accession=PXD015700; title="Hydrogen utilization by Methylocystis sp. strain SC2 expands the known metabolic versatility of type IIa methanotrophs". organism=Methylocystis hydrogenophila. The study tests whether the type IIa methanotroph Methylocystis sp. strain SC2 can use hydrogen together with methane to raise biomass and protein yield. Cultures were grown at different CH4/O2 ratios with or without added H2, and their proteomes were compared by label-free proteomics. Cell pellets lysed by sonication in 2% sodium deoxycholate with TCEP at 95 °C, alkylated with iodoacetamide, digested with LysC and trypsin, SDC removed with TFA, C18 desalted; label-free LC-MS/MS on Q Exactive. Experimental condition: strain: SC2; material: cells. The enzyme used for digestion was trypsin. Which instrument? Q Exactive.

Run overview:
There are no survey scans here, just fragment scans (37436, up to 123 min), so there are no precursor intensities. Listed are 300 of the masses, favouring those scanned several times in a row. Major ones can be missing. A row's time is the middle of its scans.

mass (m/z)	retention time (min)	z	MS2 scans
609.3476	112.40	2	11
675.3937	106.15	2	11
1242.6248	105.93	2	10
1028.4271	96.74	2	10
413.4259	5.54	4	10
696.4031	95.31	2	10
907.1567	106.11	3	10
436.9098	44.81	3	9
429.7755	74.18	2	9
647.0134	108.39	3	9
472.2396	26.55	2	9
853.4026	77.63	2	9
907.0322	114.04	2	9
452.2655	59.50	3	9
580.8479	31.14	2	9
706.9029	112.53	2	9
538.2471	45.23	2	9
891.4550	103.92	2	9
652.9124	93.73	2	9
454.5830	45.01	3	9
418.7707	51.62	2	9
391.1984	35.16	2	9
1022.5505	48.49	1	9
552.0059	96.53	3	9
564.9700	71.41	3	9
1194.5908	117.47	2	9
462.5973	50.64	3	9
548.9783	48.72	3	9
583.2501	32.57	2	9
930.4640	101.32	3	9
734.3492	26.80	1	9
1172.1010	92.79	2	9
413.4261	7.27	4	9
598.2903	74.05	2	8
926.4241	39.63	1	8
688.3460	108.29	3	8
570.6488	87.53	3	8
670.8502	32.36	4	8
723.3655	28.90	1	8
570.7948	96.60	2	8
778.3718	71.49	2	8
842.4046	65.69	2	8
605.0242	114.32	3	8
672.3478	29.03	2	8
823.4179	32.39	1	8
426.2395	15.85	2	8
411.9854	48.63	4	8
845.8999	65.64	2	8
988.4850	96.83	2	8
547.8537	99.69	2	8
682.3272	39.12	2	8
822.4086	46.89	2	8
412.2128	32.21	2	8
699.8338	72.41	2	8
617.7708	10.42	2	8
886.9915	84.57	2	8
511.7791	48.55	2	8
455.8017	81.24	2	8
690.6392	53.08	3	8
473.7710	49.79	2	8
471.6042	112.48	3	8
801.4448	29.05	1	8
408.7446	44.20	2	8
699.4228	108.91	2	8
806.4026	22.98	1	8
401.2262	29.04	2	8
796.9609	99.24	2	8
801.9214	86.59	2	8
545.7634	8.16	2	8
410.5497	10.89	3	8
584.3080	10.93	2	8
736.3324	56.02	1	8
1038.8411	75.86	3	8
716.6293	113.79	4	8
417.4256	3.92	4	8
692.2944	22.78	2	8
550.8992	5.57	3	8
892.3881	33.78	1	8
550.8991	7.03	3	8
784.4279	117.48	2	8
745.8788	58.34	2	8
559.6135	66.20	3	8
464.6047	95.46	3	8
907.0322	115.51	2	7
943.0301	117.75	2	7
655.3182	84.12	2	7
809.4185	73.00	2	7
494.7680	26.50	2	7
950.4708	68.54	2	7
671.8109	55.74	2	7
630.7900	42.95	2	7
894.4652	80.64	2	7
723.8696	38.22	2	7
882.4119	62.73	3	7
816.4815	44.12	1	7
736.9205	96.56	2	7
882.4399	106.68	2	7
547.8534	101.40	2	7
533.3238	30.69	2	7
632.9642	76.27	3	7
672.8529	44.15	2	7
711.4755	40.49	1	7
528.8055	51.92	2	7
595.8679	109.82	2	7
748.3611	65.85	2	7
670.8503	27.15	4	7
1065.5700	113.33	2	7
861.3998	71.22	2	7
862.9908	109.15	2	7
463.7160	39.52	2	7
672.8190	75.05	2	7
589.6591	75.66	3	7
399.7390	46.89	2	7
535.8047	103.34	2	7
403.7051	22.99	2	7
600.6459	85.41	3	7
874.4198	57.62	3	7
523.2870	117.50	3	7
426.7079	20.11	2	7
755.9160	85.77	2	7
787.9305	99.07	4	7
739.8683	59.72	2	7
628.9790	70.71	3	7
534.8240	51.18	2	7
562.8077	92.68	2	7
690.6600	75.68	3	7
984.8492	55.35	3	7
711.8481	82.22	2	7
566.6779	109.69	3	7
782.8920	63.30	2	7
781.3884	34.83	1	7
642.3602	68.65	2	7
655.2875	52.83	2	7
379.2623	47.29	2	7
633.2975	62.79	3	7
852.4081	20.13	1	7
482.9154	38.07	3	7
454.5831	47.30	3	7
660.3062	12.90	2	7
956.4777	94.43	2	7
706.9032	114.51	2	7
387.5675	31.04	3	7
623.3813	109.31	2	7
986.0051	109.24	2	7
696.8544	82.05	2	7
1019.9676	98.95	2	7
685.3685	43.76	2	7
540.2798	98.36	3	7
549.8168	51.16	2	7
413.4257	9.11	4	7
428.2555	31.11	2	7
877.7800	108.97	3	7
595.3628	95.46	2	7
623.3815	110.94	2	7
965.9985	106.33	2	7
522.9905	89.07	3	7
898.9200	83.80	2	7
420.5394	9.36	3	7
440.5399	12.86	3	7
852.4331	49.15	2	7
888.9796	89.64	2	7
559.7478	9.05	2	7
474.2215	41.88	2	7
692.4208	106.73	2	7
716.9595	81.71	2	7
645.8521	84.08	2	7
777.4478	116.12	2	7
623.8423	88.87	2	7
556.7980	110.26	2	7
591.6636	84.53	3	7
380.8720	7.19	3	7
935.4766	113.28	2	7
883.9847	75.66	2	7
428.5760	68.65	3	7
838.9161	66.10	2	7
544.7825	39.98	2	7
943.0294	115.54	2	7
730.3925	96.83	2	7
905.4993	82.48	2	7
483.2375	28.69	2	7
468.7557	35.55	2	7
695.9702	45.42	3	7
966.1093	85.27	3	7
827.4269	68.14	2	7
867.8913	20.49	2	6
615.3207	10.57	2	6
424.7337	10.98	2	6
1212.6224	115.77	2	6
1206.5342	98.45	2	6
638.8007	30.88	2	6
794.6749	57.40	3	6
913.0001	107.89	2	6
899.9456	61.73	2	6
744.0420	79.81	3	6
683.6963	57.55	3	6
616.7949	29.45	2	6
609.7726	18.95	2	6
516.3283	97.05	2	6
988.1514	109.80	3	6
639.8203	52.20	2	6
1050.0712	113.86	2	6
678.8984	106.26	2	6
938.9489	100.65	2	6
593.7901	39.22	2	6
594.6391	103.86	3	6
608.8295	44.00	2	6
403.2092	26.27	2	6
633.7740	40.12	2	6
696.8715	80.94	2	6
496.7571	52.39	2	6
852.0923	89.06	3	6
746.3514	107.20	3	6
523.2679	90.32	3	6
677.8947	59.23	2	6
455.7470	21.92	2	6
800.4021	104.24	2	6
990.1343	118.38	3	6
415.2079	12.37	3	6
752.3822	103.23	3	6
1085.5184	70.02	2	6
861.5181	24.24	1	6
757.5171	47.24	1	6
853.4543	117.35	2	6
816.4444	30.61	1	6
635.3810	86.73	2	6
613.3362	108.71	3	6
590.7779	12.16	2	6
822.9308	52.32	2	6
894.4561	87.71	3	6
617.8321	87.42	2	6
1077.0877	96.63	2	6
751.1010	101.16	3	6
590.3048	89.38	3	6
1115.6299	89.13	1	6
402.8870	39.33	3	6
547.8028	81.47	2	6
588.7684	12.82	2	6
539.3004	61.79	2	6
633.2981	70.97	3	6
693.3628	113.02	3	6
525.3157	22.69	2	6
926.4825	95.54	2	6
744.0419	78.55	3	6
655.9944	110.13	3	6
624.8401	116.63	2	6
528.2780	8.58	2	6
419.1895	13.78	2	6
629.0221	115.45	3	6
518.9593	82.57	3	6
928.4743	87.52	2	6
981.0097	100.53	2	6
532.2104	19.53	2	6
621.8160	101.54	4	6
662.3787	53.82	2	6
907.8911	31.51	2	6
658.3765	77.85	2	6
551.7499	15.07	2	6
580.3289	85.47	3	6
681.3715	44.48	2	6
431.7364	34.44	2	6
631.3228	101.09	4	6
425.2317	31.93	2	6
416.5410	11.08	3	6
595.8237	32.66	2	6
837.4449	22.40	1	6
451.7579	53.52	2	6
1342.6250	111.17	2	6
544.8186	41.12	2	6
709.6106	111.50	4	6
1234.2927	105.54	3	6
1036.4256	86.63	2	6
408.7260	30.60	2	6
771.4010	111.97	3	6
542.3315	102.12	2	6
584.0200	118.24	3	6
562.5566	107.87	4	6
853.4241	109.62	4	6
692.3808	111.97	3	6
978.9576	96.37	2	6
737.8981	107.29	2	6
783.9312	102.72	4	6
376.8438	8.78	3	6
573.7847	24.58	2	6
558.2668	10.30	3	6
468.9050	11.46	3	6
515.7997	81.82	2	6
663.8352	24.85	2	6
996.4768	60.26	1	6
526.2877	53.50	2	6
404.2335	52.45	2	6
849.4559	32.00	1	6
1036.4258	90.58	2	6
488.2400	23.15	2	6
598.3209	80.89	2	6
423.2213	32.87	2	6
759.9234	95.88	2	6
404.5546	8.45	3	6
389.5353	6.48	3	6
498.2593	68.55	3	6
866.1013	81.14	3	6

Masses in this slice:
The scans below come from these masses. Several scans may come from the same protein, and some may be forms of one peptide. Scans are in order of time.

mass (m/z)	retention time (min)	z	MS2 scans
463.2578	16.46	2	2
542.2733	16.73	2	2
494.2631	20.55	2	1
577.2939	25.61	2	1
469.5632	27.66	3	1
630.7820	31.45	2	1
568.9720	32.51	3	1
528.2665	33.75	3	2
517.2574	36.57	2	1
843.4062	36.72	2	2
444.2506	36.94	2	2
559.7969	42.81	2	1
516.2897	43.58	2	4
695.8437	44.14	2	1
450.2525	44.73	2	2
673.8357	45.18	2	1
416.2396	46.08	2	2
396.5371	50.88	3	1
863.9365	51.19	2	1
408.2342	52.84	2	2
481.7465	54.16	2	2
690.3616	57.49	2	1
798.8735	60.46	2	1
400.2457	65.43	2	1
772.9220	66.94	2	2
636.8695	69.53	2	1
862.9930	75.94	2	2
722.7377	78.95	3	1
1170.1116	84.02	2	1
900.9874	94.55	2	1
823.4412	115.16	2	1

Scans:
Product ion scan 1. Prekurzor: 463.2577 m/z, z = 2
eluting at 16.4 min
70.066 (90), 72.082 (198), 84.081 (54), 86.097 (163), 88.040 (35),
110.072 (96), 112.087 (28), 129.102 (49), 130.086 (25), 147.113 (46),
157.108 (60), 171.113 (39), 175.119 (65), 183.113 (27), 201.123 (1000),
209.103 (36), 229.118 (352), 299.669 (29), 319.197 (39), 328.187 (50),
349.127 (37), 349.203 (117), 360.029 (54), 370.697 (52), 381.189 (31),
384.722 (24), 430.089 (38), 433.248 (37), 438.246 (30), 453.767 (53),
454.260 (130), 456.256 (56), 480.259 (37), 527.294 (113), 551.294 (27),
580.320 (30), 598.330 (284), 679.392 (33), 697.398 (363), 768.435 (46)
Interpreted peaks: imm(V) at 72.082, imm(K-NH3) at 84.081, imm(L/I) at 86.097, a1 at 88.040, imm(H) at 110.072, y1-H2O at 129.102, y1-NH3 at 130.086, y1 at 147.113, VA internal at 171.113, a2 at 201.123, AH internal at 209.103, b2 at 229.118, y6^2 at 299.669, y3 at 319.197, b3 at 328.187, y7^2 at 349.203, AAHT internal at 381.189, y4-H2O at 438.246, y4 at 456.256, y5 at 527.294, y6-H2O at 580.320, y6 at 598.330, y7-H2O at 679.392, y7 at 697.398
Putative peptide: DIVAAHTAK - almost certain, 99%

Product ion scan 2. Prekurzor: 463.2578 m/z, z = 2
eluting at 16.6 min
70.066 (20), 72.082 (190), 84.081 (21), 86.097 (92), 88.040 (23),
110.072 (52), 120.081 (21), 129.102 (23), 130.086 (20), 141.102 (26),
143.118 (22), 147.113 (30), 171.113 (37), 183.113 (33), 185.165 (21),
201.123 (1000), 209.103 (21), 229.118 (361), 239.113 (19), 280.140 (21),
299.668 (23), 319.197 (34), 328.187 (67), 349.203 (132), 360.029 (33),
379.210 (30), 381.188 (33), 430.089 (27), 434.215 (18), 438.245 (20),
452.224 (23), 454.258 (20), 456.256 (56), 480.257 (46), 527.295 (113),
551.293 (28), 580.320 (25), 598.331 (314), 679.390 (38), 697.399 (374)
Same precursor as scan 1 and at about the same time. Recurring here: that scan's y1, y3, y4, y5, y6, y6^2, y7 and y7^2.
Interpreted peaks: imm(V) at 72.082, imm(K-NH3) at 84.081, imm(L/I) at 86.097, a1 at 88.040, imm(H) at 110.072, y1-H2O at 129.102, y1-NH3 at 130.086, VA-CO internal at 143.118, y1 at 147.113, VA internal at 171.113, a2 at 201.123, AH internal at 209.103, b2 at 229.118, HT internal at 239.113, AAH internal at 280.140, y6^2 at 299.668, y3 at 319.197, b3 at 328.187, y7^2 at 349.203, VAAH internal at 379.210, AAHT internal at 381.188, y4-H2O at 438.245, precursor-H2O^2 at 454.258, y4 at 456.256, y5 at 527.295, y6-H2O at 580.320, y6 at 598.331, y7-H2O at 679.390, y7 at 697.399
Putative peptide: DIVAAHTAK - almost certain, 99%

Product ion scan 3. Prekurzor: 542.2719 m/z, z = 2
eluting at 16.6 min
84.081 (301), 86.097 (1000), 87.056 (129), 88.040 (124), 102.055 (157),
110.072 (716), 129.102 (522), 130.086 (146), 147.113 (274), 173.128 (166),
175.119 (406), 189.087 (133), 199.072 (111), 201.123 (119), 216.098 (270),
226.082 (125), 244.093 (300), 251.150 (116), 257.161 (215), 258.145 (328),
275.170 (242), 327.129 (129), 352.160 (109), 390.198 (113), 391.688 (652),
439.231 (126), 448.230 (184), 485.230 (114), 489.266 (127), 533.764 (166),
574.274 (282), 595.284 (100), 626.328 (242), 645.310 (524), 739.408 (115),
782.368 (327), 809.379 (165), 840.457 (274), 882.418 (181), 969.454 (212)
Interpreted peaks: imm(L/I) at 86.097, imm(D) at 88.040, imm(H) at 110.072, y1 at 175.119, b2 at 189.087, LH internal at 251.150, y6^2 at 391.688, b4 at 439.231, y7^2 at 448.230, y4 at 574.274, y5 at 645.310, y6 at 782.368
Putative peptide: STLHAFHDR - almost certain, 99%

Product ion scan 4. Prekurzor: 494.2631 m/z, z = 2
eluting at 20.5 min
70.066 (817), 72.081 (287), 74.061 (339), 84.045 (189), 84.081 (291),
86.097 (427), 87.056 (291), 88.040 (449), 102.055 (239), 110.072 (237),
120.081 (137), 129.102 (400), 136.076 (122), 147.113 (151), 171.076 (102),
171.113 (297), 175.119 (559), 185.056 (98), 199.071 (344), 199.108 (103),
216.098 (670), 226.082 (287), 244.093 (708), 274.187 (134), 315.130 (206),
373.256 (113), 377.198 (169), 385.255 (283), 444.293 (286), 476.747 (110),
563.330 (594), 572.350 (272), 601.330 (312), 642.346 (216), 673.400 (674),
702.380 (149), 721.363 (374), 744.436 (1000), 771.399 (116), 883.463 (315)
Interpreted peaks: imm(V) at 72.081, imm(T) at 74.061, imm(E-H2O) at 84.045, a1 at 87.056, imm(E) at 102.055, AV internal at 171.113, y1 at 175.119, a2 at 216.098, b2-H2O at 226.082, b2 at 244.093, y2 at 274.187, b3 at 315.130, y3 at 373.256, y4 at 444.293, y5 at 572.350, y6 at 673.400, y7 at 744.436
Putative peptide: NEATQAVVR - almost certain, 99%

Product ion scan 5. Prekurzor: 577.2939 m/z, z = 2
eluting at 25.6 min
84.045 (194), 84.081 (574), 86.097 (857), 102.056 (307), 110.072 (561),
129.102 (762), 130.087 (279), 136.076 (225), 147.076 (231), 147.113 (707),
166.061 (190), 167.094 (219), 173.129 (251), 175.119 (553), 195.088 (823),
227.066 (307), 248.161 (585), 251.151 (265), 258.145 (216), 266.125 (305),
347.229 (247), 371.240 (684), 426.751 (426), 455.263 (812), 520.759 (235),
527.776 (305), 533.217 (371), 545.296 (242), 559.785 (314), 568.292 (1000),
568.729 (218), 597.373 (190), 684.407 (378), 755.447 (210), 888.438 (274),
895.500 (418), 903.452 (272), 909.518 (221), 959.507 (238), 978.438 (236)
Interpreted peaks: imm(E-H2O) at 84.045, imm(K-NH3) at 84.081, imm(L/I) at 86.097, a1 at 102.056, imm(H) at 110.072, y1-H2O at 129.102, y1-NH3 at 130.087, y1 at 147.113, b2-H2O at 227.066, y2 at 248.161, HL internal at 251.151, y3 at 347.229, y8^2 at 426.751, y9^2 at 455.263, precursor-H2O^2 at 568.292, y5 at 597.373, y6 at 684.407, y7 at 755.447, y9 at 909.518
Putative peptide: EDGPASHLVTK - almost certain, 99%

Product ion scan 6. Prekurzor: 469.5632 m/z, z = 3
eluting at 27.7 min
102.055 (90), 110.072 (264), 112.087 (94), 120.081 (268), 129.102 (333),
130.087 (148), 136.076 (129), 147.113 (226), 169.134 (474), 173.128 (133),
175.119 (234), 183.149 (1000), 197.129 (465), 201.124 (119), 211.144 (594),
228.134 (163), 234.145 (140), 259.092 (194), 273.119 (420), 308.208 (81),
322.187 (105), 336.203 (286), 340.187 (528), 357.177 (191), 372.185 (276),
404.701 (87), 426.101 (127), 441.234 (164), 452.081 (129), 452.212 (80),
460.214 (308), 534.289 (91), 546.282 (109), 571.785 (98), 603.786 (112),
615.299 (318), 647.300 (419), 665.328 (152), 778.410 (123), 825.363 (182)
Interpreted peaks: imm(H) at 110.072, y1-H2O at 129.102, y1-NH3 at 130.087, y1 at 147.113, a2 at 173.128, b2 at 201.124, y2 at 234.145, y6 at 534.289, y12-CH4SO^2 at 571.785, y12^2 at 603.786, y13-CH4SO^2 at 615.299, y13^2 at 647.300, y7 at 665.328, y8 at 778.410
Putative peptide: ISGM[Oxidation]SHLMGAATSK - almost certain, 98%

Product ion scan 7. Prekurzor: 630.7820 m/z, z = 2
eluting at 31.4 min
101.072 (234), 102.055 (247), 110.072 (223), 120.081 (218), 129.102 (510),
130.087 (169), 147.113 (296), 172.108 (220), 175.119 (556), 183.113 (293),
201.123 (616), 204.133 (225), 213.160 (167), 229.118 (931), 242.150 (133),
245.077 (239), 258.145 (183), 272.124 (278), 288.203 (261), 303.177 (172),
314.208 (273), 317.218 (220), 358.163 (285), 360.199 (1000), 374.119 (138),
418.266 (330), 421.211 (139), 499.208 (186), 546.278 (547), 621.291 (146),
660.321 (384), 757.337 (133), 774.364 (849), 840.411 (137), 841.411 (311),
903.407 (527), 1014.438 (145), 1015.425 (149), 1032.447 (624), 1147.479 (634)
Interpreted peaks: imm(Q) at 101.072, imm(E) at 102.055, y1 at 175.119, a2 at 201.123, b2 at 229.118, DE internal at 245.077, y2 at 303.177, b3 at 358.163, y3 at 360.199, DEE internal at 374.119, y4 at 546.278, y5 at 660.321, y6-NH3 at 757.337, y6 at 774.364, y7 at 903.407, y8-H2O at 1014.438, y8-NH3 at 1015.425, y8 at 1032.447, y9 at 1147.479
Putative peptide: LDEENNWGQR - almost certain, 99%

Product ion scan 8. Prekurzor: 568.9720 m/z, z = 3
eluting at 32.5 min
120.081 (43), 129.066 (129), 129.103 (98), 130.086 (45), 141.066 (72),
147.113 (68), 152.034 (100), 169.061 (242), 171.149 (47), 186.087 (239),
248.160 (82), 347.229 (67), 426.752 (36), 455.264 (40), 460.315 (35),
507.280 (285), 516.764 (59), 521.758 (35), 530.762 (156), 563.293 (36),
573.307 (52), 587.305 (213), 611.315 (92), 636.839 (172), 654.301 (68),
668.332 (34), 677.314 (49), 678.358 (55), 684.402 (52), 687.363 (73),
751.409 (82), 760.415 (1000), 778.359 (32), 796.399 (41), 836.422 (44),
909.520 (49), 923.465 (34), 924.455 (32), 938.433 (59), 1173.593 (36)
Against scan 5, this peptide measures about 551.32 Da heavier. The peaks in common include scan 5's y1, y2, y3, y6, y8^2, y9 and y9^2.
Interpreted peaks: y1-H2O at 129.103, y1-NH3 at 130.086, y1 at 147.113, b2-NH3 at 169.061, b2 at 186.087, y2 at 248.160, y3 at 347.229, y8^2 at 426.752, y9^2 at 455.264, y4 at 460.315, y14^3 at 507.280, precursor-NH3^3 at 563.293, PIRED internal at 611.315, y6 at 684.402, y14-H2O^2 at 751.409, y14^2 at 760.415, b7 at 796.399, y9 at 909.520
Putative peptide: GQPIREDGPASHLVTK - almost certain, 99%

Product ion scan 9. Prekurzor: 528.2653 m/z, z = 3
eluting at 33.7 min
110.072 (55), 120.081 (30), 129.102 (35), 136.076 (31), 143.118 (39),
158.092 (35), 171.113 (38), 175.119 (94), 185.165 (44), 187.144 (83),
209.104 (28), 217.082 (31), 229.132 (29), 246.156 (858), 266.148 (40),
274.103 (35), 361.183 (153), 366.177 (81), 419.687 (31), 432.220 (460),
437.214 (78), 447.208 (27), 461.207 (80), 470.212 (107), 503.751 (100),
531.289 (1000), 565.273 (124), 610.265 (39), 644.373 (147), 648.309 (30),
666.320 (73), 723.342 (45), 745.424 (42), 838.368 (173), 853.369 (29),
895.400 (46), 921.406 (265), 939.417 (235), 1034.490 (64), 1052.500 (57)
Interpreted peaks: imm(H) at 110.072, VA-CO internal at 143.118, y1-NH3 at 158.092, VA internal at 171.113, y1 at 175.119, HA internal at 209.104, DT internal at 217.082, y2-NH3 at 229.132, y2 at 246.156, y5^2 at 266.148, TGD internal at 274.103, y3 at 361.183, b3 at 366.177, b8^2 at 419.687, y4 at 432.220, b4 at 437.214, b9-H2O^2 at 461.207, b9^2 at 470.212, y5 at 531.289, b5 at 565.273, y6 at 644.373, b6-H2O at 648.309, b6 at 666.320, b7 at 723.342, y7 at 745.424, b8 at 838.368, b9-H2O at 921.406, b9 at 939.417, b10-H2O at 1034.490, b10 at 1052.500
Putative peptide: LDHAQTGDTIVADAR - more likely than not, 75% / LDHAQTGDTLVADAR - less likely, 20%

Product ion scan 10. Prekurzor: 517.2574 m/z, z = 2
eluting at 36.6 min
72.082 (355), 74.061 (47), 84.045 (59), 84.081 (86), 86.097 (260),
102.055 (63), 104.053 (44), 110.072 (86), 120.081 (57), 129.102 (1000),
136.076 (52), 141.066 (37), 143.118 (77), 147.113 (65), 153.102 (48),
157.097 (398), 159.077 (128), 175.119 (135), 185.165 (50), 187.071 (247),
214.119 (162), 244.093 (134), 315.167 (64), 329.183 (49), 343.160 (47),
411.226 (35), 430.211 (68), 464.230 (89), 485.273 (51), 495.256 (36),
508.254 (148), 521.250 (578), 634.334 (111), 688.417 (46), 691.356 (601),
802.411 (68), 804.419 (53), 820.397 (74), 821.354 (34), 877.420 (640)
Interpreted peaks: imm(V) at 72.082, imm(T) at 74.061, imm(E-H2O) at 84.045, imm(L/I) at 86.097, imm(E) at 102.055, imm(M) at 104.053, a2 at 129.102, GT-H2O internal at 141.066, b2 at 157.097, GT internal at 159.077, y1 at 175.119, GE internal at 187.071, b3 at 214.119, GEG internal at 244.093, a4 at 315.167, LGGT internal at 329.183, b4 at 343.160, y9-H2O^2 at 430.211, y4 at 464.230, b6-H2O at 495.256, precursor-H2O^2 at 508.254, y5 at 521.250, y6 at 634.334, y7 at 691.356, y8 at 820.397, y9 at 877.420
Putative peptide: GVGEGLGGTMR - almost certain, 99%

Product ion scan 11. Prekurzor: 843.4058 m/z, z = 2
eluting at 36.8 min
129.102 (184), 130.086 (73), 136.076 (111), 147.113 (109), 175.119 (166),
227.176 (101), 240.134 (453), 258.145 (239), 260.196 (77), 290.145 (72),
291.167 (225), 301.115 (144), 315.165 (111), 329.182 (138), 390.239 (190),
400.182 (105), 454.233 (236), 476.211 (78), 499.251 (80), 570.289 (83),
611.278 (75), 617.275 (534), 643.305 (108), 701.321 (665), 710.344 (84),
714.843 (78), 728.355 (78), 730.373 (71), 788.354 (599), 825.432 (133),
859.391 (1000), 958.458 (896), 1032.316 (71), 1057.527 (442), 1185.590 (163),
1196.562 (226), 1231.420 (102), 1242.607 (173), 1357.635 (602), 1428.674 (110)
Interpreted peaks: none
Putative peptide: unknown

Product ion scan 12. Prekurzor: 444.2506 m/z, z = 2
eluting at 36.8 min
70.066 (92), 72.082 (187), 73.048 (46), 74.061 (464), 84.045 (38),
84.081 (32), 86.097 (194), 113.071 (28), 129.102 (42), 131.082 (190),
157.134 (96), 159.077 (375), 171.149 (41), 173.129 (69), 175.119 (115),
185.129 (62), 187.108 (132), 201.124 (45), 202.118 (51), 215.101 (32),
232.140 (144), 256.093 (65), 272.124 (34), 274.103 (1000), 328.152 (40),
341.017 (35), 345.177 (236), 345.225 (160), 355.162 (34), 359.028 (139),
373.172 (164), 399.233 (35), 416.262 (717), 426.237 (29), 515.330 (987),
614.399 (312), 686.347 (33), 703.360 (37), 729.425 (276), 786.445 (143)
Interpreted peaks: imm(V) at 72.082, a1 at 74.061, imm(L/I) at 86.097, a2 at 131.082, AL-CO internal at 157.134, b2 at 159.077, y1 at 175.119, AL internal at 185.129, DV-CO internal at 187.108, DV internal at 215.101, y2 at 232.140, b3-H2O at 256.093, GDV internal at 272.124, b3 at 274.103, a4 at 345.177, y3 at 345.225, b4-H2O at 355.162, b4 at 373.172, y4-NH3 at 399.233, y4 at 416.262, y5 at 515.330, y6 at 614.399, y7 at 729.425, y8 at 786.445
Putative peptide: TGDVVALGR - almost certain, 99%

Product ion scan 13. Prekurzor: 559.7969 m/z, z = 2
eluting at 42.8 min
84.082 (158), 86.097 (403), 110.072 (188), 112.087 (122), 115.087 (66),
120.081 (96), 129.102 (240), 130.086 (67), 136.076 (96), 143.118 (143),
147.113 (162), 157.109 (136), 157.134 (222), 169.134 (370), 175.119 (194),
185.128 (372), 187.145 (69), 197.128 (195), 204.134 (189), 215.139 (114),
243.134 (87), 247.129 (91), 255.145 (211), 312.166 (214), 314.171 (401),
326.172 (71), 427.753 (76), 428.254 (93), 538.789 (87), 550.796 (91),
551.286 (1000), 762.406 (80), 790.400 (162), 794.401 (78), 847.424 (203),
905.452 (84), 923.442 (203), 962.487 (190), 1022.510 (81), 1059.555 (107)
Interpreted peaks: imm(L/I) at 86.097, imm(R-NH3) at 112.087, imm(F) at 120.081, y1-H2O at 157.109, y1 at 175.119, y2-NH3 at 255.145, y3-NH3 at 312.166, precursor-H2O^2 at 550.796, precursor-NH3^2 at 551.286, a7 at 762.406, b7 at 790.400, b8 at 847.424, y9 at 962.487
Putative peptide: RGQIMGFGPR - almost certain, 99%

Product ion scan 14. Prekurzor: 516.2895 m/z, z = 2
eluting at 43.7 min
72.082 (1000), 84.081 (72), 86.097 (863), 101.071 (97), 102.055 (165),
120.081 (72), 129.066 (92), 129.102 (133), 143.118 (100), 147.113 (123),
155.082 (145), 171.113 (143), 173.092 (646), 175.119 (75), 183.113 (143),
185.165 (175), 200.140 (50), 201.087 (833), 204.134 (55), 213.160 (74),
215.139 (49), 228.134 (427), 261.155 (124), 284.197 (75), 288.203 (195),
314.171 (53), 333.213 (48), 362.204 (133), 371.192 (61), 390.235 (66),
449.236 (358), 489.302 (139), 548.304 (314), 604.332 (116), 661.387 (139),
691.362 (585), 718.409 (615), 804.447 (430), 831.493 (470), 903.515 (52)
Interpreted peaks: imm(V) at 72.082, imm(K-NH3) at 84.081, imm(L/I) at 86.097, a2 at 101.071, b2 at 129.066, y1-H2O at 129.102, AV-CO internal at 143.118, y1 at 147.113, AV internal at 171.113, VL-CO internal at 185.165, a3 at 200.140, VL internal at 213.160, b3 at 228.134, AVL internal at 284.197, y3 at 333.213, y4 at 390.235, y5 at 489.302, y6 at 604.332, y7 at 691.362, y8 at 804.447, y9 at 903.515
Putative peptide: GAVLSDVGSVK - almost certain, 99%

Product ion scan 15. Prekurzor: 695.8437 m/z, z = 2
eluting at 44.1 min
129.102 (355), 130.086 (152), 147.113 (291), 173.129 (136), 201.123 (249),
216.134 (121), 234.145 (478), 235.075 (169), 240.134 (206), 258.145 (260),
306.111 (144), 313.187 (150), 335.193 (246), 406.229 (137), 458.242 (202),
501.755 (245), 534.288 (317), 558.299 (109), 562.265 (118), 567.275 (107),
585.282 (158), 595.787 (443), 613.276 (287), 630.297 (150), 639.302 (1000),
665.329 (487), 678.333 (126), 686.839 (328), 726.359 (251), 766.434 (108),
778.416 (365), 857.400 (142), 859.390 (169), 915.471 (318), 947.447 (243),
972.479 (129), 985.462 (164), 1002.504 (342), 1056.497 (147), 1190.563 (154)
Compared with scan 6, the neutral mass is about 15.99 Da lighter. Shared peaks include that scan's b2, y1, y2, y6, y7 and y8. Shifted by that mass, divided by the ion's charge: scan 6's y12^2 to 595.787, y13^2 to 639.302.
Interpreted peaks: y1-H2O at 129.102, y1-NH3 at 130.086, y1 at 147.113, a2 at 173.129, b2 at 201.123, y2-H2O at 216.134, y2 at 234.145, b3-H2O at 240.134, b3 at 258.145, y3 at 335.193, y4 at 406.229, y9^2 at 458.242, y10^2 at 501.755, y6 at 534.288, y11^2 at 567.275, a6 at 585.282, y12^2 at 595.787, b6 at 613.276, y13-H2O^2 at 630.297, y13^2 at 639.302, y7 at 665.329, precursor-H2O^2 at 686.839, b7 at 726.359, y8 at 778.416, b8 at 857.400, y9 at 915.471, b10 at 985.462, y10 at 1002.504, b11 at 1056.497, y12 at 1190.563
Putative peptide: ISGMSHLMGAATSK - almost certain, 99%

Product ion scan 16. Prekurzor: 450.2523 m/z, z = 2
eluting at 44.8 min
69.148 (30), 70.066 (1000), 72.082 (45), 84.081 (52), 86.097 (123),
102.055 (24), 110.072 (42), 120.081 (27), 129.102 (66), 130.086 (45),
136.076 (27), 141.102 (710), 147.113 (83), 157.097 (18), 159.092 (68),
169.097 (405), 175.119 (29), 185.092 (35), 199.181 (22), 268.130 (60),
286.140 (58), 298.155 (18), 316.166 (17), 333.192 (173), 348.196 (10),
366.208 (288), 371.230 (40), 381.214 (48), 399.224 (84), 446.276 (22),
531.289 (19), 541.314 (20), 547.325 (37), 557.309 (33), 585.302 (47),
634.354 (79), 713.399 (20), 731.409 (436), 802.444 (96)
Interpreted peaks: imm(P) at 70.066, imm(K-NH3) at 84.081, imm(L/I) at 86.097, y1-H2O at 129.102, y1-NH3 at 130.086, a2 at 141.102, y1 at 147.113, PS-CO internal at 157.097, imm(W) at 159.092, b2 at 169.097, PS internal at 185.092, PST-H2O internal at 268.130, PST internal at 286.140, y2-NH3 at 316.166, y2 at 333.192, y6^2 at 366.208, PSTI internal at 399.224, y3 at 446.276, y4 at 547.325, PSTIW internal at 585.302, y5 at 634.354, y6-H2O at 713.399, y6 at 731.409, y7 at 802.444
Putative peptide: PAPSTIWK - almost certain, 99%

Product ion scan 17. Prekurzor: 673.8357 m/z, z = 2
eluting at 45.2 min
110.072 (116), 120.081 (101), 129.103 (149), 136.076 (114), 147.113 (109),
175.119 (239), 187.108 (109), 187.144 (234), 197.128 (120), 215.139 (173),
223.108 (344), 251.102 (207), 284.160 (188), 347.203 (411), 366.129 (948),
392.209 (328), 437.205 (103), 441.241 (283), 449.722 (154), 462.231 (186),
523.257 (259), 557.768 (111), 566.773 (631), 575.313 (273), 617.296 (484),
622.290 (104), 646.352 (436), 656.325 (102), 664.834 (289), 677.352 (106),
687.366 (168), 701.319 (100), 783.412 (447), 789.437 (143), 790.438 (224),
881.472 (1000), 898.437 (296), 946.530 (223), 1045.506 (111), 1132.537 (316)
Interpreted peaks: imm(H) at 110.072, imm(F) at 120.081, y1 at 175.119, a2 at 187.144, b2-H2O at 197.128, b2 at 215.139, b3-H2O at 284.160, y3 at 347.203, y7^2 at 392.209, y8^2 at 449.722, y4 at 462.231, y9^2 at 523.257, y10-H2O^2 at 557.768, y10^2 at 566.773, y5 at 575.313, y11^2 at 617.296, y6 at 646.352, precursor-H2O^2 at 664.834, b6 at 701.319, y7 at 783.412, y8 at 898.437, y9 at 1045.506, y10 at 1132.537
Putative peptide: LTSFDHAIDTAR - almost certain, 99%

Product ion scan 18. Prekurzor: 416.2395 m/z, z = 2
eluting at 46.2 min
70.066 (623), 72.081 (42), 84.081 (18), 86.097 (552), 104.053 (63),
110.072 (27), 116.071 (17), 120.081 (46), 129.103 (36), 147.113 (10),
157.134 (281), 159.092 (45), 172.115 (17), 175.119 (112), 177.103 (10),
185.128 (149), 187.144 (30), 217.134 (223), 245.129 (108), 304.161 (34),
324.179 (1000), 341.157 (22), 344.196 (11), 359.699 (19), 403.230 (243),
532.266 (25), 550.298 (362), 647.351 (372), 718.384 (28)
Interpreted peaks: imm(P) at 70.066, imm(V) at 72.081, imm(L/I) at 86.097, imm(F) at 120.081, a2 at 157.134, y1 at 175.119, b2 at 185.128, PF-CO internal at 217.134, PF internal at 245.129, y2 at 304.161, y5^2 at 324.179, PFV internal at 344.196, y6^2 at 359.699, y3 at 403.230, y4 at 550.298, y5 at 647.351, y6 at 718.384
Putative peptide: LAPFVER - almost certain, 99%

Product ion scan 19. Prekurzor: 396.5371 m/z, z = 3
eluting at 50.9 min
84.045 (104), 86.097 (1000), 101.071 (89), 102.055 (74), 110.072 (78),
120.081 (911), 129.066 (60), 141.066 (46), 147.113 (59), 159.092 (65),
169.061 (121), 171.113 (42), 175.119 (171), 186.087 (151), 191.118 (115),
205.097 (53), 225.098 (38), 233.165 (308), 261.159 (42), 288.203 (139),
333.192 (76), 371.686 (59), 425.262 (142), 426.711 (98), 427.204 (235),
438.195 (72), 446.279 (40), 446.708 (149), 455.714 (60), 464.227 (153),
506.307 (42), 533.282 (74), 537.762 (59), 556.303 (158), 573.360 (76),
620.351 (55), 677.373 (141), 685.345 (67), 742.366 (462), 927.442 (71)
Interpreted peaks: imm(E-H2O) at 84.045, imm(L/I) at 86.097, imm(Q) at 101.071, imm(E) at 102.055, imm(H) at 110.072, imm(F) at 120.081, y1 at 175.119, GQ internal at 186.087, FG internal at 205.097, a2 at 233.165, b2 at 261.159, y2 at 288.203, y6^2 at 371.686, y3 at 425.262, y7-H2O^2 at 426.711, y7-NH3^2 at 427.204, y8-NH3^2 at 455.714, y8^2 at 464.227, y9^2 at 537.762, y4 at 556.303, y5 at 685.345, y6 at 742.366, y8 at 927.442
Putative peptide: LFGQGEMHLR - almost certain, 99%

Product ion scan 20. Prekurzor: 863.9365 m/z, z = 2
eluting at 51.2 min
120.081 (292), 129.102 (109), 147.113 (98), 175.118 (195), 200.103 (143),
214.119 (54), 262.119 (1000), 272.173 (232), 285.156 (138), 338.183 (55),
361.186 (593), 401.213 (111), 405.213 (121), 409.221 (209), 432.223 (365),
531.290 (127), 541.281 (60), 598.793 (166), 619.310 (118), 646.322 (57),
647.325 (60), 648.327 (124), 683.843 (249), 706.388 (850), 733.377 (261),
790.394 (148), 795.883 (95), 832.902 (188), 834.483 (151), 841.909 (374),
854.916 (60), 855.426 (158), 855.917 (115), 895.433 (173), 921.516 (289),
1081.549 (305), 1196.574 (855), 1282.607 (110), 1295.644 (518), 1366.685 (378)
Interpreted peaks: imm(F) at 120.081, y1 at 175.118, NV internal at 214.119, b2 at 262.119, NVA internal at 285.156, y2 at 338.183, b3 at 361.186, y3 at 409.221, b4 at 432.223, b5 at 531.290, y9^2 at 541.281, y10^2 at 598.793, b6 at 646.322, y11^2 at 648.327, y12^2 at 683.843, y6 at 706.388, y13^2 at 733.377, y14^2 at 790.394, y7 at 834.483, precursor-H2O^2 at 854.916, precursor-NH3^2 at 855.426, y8 at 921.516, y9 at 1081.549, y10 at 1196.574, y11 at 1295.644, y12 at 1366.685
Putative peptide: FNVAVDC[Carbamidomethyl]SKPTVAYR - highly likely, 90%

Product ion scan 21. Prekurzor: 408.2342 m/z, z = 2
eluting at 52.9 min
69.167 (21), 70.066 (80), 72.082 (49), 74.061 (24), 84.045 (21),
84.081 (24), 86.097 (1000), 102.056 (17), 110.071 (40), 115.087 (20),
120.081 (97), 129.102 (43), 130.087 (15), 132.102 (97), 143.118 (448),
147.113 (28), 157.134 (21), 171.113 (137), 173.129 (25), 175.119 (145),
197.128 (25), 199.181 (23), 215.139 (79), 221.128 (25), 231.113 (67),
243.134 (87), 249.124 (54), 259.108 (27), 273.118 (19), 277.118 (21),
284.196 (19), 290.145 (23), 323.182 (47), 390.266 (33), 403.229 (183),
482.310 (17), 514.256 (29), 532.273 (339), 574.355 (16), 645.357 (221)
Interpreted peaks: imm(E-H2O) at 84.045, imm(L/I) at 86.097, imm(E) at 102.056, a2 at 143.118, b2 at 171.113, y1 at 175.119, LE-CO internal at 215.139, LE internal at 243.134, b3 at 284.196, y5^2 at 323.182, y3 at 403.229, y4-H2O at 514.256, y4 at 532.273, y5 at 645.357
Putative peptide: IGLEDLR - more likely than not, 65% / IGLELDR - less likely, 5% / something else - less likely, 30%

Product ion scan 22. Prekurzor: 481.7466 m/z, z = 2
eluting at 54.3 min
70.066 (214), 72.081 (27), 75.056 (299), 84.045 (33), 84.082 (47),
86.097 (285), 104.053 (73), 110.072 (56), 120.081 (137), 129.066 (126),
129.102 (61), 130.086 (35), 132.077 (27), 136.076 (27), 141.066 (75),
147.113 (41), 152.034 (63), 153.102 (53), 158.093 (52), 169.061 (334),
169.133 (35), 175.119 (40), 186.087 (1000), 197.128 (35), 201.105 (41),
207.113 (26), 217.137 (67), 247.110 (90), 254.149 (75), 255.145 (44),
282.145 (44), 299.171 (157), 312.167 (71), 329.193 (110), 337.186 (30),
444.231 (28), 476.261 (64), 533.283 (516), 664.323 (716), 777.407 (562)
Interpreted peaks: imm(P) at 70.066, imm(Q-NH3) at 84.045, imm(L/I) at 86.097, imm(M) at 104.053, imm(F) at 120.081, a2 at 158.093, b2-NH3 at 169.061, y1 at 175.119, b2 at 186.087, y2-NH3 at 255.145, b3-NH3 at 282.145, b3 at 299.171, y3-NH3 at 312.167, y3 at 329.193, y4 at 476.261, y5 at 533.283, y6 at 664.323, y7 at 777.407
Putative peptide: GQIMGFGPR - almost certain, 99%

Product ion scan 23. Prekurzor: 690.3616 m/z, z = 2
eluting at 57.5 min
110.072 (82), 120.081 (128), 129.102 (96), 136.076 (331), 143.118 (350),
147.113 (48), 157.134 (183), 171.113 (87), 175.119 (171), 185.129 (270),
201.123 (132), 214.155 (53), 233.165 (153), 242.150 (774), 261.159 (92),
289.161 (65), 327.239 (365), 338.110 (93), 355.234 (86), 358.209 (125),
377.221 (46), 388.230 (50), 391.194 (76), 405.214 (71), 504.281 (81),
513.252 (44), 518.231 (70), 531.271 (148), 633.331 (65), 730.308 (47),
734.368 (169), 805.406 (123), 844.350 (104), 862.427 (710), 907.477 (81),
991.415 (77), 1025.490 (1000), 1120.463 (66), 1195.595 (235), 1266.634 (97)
Interpreted peaks: imm(Y) at 136.076, GI-CO internal at 143.118, a2 at 157.134, GI internal at 171.113, y1 at 175.119, b2 at 185.129, IS internal at 201.123, a3 at 214.155, b3 at 242.150, a4 at 327.239, b4 at 355.234, y3 at 391.194, AGIY internal at 405.214, y4 at 504.281, y9^2 at 513.252, y6 at 734.368, y7 at 805.406, y8 at 862.427, y9 at 1025.490, y11 at 1195.595, y12 at 1266.634
Putative peptide: IAGIYGATEISER - almost certain, 99%

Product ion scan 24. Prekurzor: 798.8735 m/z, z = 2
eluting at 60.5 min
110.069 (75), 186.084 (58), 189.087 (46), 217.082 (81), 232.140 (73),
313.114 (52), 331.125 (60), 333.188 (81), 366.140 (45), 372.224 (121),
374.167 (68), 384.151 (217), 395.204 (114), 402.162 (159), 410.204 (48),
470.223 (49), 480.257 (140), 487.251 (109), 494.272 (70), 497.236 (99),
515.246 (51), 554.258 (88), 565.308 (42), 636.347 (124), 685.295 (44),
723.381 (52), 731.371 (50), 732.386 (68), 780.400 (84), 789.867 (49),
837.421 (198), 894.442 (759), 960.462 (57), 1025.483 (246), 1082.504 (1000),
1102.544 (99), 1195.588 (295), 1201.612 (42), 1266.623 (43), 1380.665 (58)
Interpreted peaks: a2 at 189.087, b2 at 217.082, y2 at 232.140, b4-H2O at 313.114, b4 at 331.125, y3 at 333.188, a5 at 374.167, b5-H2O at 384.151, b5 at 402.162, y4 at 480.257, a6 at 487.251, b6-H2O at 497.236, b6 at 515.246, b7-H2O at 554.258, y6 at 636.347, b8-H2O at 685.295, y7 at 723.381, y8 at 780.400, precursor-H2O^2 at 789.867, y9 at 837.421, y10 at 894.442, y11 at 1025.483, y12 at 1082.504, y13 at 1195.588, y14 at 1266.623, y16 at 1380.665
Putative peptide: SEGGALGMGGGSGVFTGR - almost certain, 99%

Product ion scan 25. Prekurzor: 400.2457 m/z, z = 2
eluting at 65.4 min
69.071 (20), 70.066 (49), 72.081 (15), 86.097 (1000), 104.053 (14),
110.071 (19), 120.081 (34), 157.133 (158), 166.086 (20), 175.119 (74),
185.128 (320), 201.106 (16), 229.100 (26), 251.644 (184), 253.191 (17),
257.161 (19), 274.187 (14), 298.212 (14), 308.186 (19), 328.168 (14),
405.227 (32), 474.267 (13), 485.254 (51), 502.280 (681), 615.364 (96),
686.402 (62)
Interpreted peaks: imm(P) at 70.066, imm(V) at 72.081, imm(L/I) at 86.097, imm(M) at 104.053, a2 at 157.133, y1 at 175.119, b2 at 185.128, PM-CO internal at 201.106, PM internal at 229.100, y4^2 at 251.644, y2-NH3 at 257.161, y2 at 274.187, b3 at 298.212, y5^2 at 308.186, PMV internal at 328.168, y3 at 405.227, y4-NH3 at 485.254, y4 at 502.280, y5 at 615.364, y6 at 686.402
Putative peptide: LAIPMVR - almost certain, 99%

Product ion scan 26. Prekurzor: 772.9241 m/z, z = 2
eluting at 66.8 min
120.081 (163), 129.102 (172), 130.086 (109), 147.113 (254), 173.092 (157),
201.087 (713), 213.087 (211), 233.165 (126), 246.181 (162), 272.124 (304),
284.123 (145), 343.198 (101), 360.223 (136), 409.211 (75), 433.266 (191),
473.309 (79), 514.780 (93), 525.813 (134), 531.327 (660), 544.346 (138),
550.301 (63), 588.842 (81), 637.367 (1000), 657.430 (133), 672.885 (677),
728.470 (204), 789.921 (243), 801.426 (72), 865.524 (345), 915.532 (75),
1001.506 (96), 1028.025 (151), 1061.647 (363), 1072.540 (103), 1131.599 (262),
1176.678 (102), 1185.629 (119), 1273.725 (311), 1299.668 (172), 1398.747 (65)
Interpreted peaks: y1-H2O at 129.102, y1-NH3 at 130.086, y1 at 147.113, a2 at 173.092, b2 at 201.087, PD internal at 213.087, y2 at 246.181, b3 at 272.124, APD internal at 284.123, y3-NH3 at 343.198, y3 at 360.223, PDPV internal at 409.211, y8^2 at 433.266, y4 at 473.309, y10^2 at 531.327, y5 at 544.346, y11^2 at 588.842, y12^2 at 637.367, y6 at 657.430, y13^2 at 672.885, y7 at 728.470, y8 at 865.524, b10 at 1001.506, y10 at 1061.647, b11 at 1072.540, y11 at 1176.678, b12 at 1185.629, y12 at 1273.725, b13 at 1299.668, b14 at 1398.747
Putative peptide: AQ[Deamidated]APDPVHALALNVK - almost certain, 98%

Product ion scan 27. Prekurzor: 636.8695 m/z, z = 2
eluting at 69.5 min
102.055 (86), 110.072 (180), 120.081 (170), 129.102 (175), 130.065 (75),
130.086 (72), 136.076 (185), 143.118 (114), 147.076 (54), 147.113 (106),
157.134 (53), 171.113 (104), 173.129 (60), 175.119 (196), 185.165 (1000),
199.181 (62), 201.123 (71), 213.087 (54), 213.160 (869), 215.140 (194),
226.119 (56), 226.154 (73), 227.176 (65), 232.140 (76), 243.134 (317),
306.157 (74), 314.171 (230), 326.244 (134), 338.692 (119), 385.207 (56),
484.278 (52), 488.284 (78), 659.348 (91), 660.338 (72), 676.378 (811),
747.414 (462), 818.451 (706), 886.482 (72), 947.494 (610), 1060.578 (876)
Interpreted peaks: imm(E) at 102.055, imm(Y) at 136.076, y1 at 175.119, a2 at 185.165, IL-CO internal at 199.181, b2 at 213.160, LE-CO internal at 215.140, PQ internal at 226.119, IL internal at 227.176, LE internal at 243.134, LEA internal at 314.171, b3 at 326.244, y5^2 at 338.692, LEAA internal at 385.207, y5-NH3 at 659.348, y5 at 676.378, y6 at 747.414, y7 at 818.451, y8 at 947.494, y9 at 1060.578
Putative peptide: VILEAAPQYLR - almost certain, 99%

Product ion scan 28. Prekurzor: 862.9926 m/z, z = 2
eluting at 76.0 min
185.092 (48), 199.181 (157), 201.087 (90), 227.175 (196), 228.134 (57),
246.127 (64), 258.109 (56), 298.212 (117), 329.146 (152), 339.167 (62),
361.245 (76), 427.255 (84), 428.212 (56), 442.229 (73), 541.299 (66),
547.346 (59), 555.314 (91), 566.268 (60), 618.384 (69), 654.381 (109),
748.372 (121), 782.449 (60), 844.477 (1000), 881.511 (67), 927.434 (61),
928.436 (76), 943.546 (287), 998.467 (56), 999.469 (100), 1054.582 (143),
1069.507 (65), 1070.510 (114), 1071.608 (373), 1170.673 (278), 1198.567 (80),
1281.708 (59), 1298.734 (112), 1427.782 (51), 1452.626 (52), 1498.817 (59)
Interpreted peaks: none
Putative peptide: unknown

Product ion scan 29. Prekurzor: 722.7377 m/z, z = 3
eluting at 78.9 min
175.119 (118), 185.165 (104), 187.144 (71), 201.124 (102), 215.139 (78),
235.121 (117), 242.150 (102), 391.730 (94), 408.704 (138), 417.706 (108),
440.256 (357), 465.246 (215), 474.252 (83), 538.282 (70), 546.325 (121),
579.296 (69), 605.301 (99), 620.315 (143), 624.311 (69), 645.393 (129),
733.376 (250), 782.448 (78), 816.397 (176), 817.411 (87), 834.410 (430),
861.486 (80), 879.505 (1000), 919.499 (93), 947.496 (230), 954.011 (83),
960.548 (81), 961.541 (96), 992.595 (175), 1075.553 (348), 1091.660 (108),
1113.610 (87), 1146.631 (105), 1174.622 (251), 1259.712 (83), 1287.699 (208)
Interpreted peaks: TI-CO internal at 187.144, VT internal at 201.124, TI internal at 215.139, PH internal at 235.121, IQ internal at 242.150, y7^2 at 391.730, b8-H2O^2 at 408.704, b8^2 at 417.706, y8^2 at 440.256, b9-H2O^2 at 465.246, b9^2 at 474.252, b10^2 at 538.282, y5 at 546.325, b11-NH3^2 at 579.296, b5 at 605.301, PHVTNA internal at 620.315, y6 at 645.393, y7 at 782.448, b8-H2O at 816.397, b8 at 834.410, y8 at 879.505, a9 at 919.499, b9 at 947.496, b18^2 at 954.011, y9 at 992.595, b10 at 1075.553, y10 at 1091.660, a11 at 1146.631, b11 at 1174.622, a12 at 1259.712, b12 at 1287.699
Putative peptide: RGDYLGATIQVIPHVTNAIK - almost certain, 99%

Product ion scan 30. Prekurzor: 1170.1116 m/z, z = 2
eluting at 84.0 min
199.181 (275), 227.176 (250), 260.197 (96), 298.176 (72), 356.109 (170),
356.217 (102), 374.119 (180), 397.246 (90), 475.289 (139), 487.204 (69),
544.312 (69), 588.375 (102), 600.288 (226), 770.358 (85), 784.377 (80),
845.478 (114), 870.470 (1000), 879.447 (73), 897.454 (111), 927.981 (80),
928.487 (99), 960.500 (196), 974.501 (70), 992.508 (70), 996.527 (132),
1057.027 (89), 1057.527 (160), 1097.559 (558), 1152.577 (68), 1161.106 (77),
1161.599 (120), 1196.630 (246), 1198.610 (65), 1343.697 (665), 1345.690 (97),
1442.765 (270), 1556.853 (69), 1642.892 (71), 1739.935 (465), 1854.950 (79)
Interpreted peaks: a2 at 199.181, b2 at 227.176, y2 at 260.197, PSL internal at 298.176, EED-H2O internal at 356.109, b3 at 356.217, EED internal at 374.119, PSLV internal at 397.246, y4 at 475.289, IEED internal at 487.204, PSLVF internal at 544.312, y5 at 588.375, b5 at 600.288, b7 at 784.377, y7 at 845.478, y15^2 at 870.470, b8-H2O at 879.447, b8 at 897.454, y16^2 at 927.981, y16^2 M+1 at 928.487, y8 at 960.500, y17^2 at 992.508, b9 at 996.527, y18^2 at 1057.027, y18^2 M+1 at 1057.527, y9 at 1097.559, precursor-H2O^2 at 1161.106, precursor-NH3^2 at 1161.599, y10 at 1196.630, y11 at 1343.697, y12 at 1442.765, y14 at 1642.892, y15 at 1739.935, y16 at 1854.950
Putative peptide: LIEEDPSLVFVHDQELSQIK - almost certain, 99%

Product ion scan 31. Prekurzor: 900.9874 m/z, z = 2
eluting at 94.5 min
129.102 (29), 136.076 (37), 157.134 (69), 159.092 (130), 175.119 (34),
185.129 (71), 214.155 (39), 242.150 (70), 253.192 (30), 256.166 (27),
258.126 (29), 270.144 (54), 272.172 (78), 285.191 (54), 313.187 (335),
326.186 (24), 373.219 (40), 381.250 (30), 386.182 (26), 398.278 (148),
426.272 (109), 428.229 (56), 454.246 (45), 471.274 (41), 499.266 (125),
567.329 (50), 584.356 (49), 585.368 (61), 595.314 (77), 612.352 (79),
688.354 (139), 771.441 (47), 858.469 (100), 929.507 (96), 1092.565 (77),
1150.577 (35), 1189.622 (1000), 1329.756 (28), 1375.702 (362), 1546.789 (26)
Interpreted peaks: imm(Y) at 136.076, a2 at 157.134, imm(W) at 159.092, y1 at 175.119, b2 at 185.129, IAG internal at 242.150, b3 at 256.166, y2 at 272.172, a4 at 285.191, b4 at 313.187, y3 at 373.219, a5 at 398.278, b5 at 426.272, AGIW internal at 428.229, GIWP internal at 454.246, a6 at 584.356, y5 at 585.368, y11^2 at 595.314, b6 at 612.352, y12^2 at 688.354, y7 at 771.441, y8 at 858.469, y9 at 929.507, y10 at 1092.565, y11 at 1189.622, y12 at 1375.702
Putative peptide: AIAGIWPYASGEVLTPR - almost certain, 99%

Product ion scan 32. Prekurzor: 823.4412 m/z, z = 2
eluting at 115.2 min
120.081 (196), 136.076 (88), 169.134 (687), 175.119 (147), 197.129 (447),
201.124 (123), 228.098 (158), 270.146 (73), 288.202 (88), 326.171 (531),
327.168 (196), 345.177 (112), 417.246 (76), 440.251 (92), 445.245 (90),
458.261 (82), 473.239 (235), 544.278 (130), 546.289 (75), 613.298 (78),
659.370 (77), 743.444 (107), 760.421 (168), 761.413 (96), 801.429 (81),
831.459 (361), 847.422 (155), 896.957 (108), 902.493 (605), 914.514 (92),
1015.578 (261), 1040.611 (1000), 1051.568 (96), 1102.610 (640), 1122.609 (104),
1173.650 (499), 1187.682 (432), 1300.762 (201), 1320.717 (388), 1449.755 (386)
Interpreted peaks: none
Putative peptide: no peptide assigned
Some peaks fit a peptide that may have been co-isolated: GSTVLFPTVAALEALR [z=2] - y1 at 175.119, y2 at 288.202, b4 at 345.177, b5 at 458.261, y7 at 743.444, b9 at 902.493, y10 at 1040.611, y11 at 1187.682, y12 at 1300.762

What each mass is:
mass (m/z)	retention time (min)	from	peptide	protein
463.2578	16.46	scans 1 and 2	DIVAAHTAK	Elongation factor G (A0A3G8M1I0)
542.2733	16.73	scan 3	STLHAFHDR	ABC transporter ATP-binding protein/permease (A0A3G8M0I2)
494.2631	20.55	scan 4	NEATQAVVR	Electron transfer flavoprotein subunit alpha/FixB family protein (A0A3G8M913)
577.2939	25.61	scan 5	EDGPASHLVTK	mraY
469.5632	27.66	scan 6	ISGM[Oxidation]SHLMGAATSK	Elongation factor G (A0A3G8M1I0)
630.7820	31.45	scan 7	LDEENNWGQR	ABC transporter ATP-binding protein/permease (A0A3G8M0I2)
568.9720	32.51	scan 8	GQPIREDGPASHLVTK	mraY
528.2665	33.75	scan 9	LDHAQTGDTIVADAR (I or L uncertain)	Elongation factor G (A0A3G8M1I0)
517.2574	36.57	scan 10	GVGEGLGGTMR	pyrG
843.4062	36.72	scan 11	not assigned	-
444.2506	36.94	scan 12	TGDVVALGR	Elongation factor G (A0A3G8M1I0)
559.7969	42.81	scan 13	RGQIMGFGPR	Elongation factor G (A0A3G8M1I0)
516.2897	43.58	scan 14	GAVLSDVGSVK	prephenate dehydrogenase (A0A3G8M4N3)
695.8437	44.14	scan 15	ISGMSHLMGAATSK	Elongation factor G (A0A3G8M1I0)
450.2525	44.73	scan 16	PAPSTIWK	secG
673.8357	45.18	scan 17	LTSFDHAIDTAR	a variant or close relative of ABC transporter ATP-binding protein/permease (A0A3G8M0I2)
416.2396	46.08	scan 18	LAPFVER	ABC transporter ATP-binding protein/permease (A0A3G8M0I2)
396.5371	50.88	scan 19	LFGQGEMHLR	Elongation factor G (A0A3G8M1I0)
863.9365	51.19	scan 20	FNVAVDC[Carbamidomethyl]SKPTVAYR	Elongation factor G (A0A3G8M1I0)
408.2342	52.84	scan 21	IGLEDLR (uncertain)	Acriflavine resistance protein B (A0A9W6GRF5), if the peptide is right
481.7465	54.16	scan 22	GQIMGFGPR	Elongation factor G (A0A3G8M1I0)
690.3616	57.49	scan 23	IAGIYGATEISER	pyrG
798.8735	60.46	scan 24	SEGGALGMGGGSGVFTGR	secG
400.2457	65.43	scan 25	LAIPMVR	mraY
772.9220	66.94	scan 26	AQ[Deamidated]APDPVHALALNVK	Elongation factor G (A0A3G8M1I0)
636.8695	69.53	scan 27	VILEAAPQYLR	Acriflavine resistance protein B (A0A9W6GRF5)
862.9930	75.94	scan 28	not assigned	-
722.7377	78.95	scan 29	RGDYLGATIQVIPHVTNAIK	pyrG
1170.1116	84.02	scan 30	LIEEDPSLVFVHDQELSQIK	Elongation factor G (A0A3G8M1I0)
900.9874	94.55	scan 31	AIAGIWPYASGEVLTPR	ABC transporter ATP-binding protein/permease (A0A3G8M0I2)
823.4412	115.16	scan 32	not assigned	-

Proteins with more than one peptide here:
- Scans 1, 2, 6, 9, 12, 13, 15, 19, 20, 22, 26 and 30: 10 peptides of Elongation factor G (EHO51_02970, A0A3G8M1I0, Methylocystis rosea). These scans cover residues 348-361, 367-390, 401-415, 430-459, 469-483, 626-635 and 687-695 of its 699 residues.
- Scans 3, 7, 17, 18 and 31: 5 peptides of ABC transporter ATP-binding protein/permease (EHO51_00805, A0A3G8M0I2, Methylocystis rosea) or of its close relatives.
- Scans 5, 8 and 25: 3 peptides of Phospho-N-acetylmuramoyl-pentapeptide-transferase (mraY, A0ABX6ELC0, Methylocystis rosea). These scans cover residues 54-69 and 160-166 of its 360 residues.
- Scans 10, 23 and 29: 3 peptides of CTP synthase (pyrG, A0A3G8M7P9, Methylocystis rosea). These scans cover residues 104-123, 429-439 and 453-465 of its 542 residues.
- Scans 16 and 24: 2 peptides of Protein-export membrane protein SecG (secG, A0A3G8M8H8, Methylocystis rosea). These scans cover residues 25-42 and 326-333 of its 337 residues.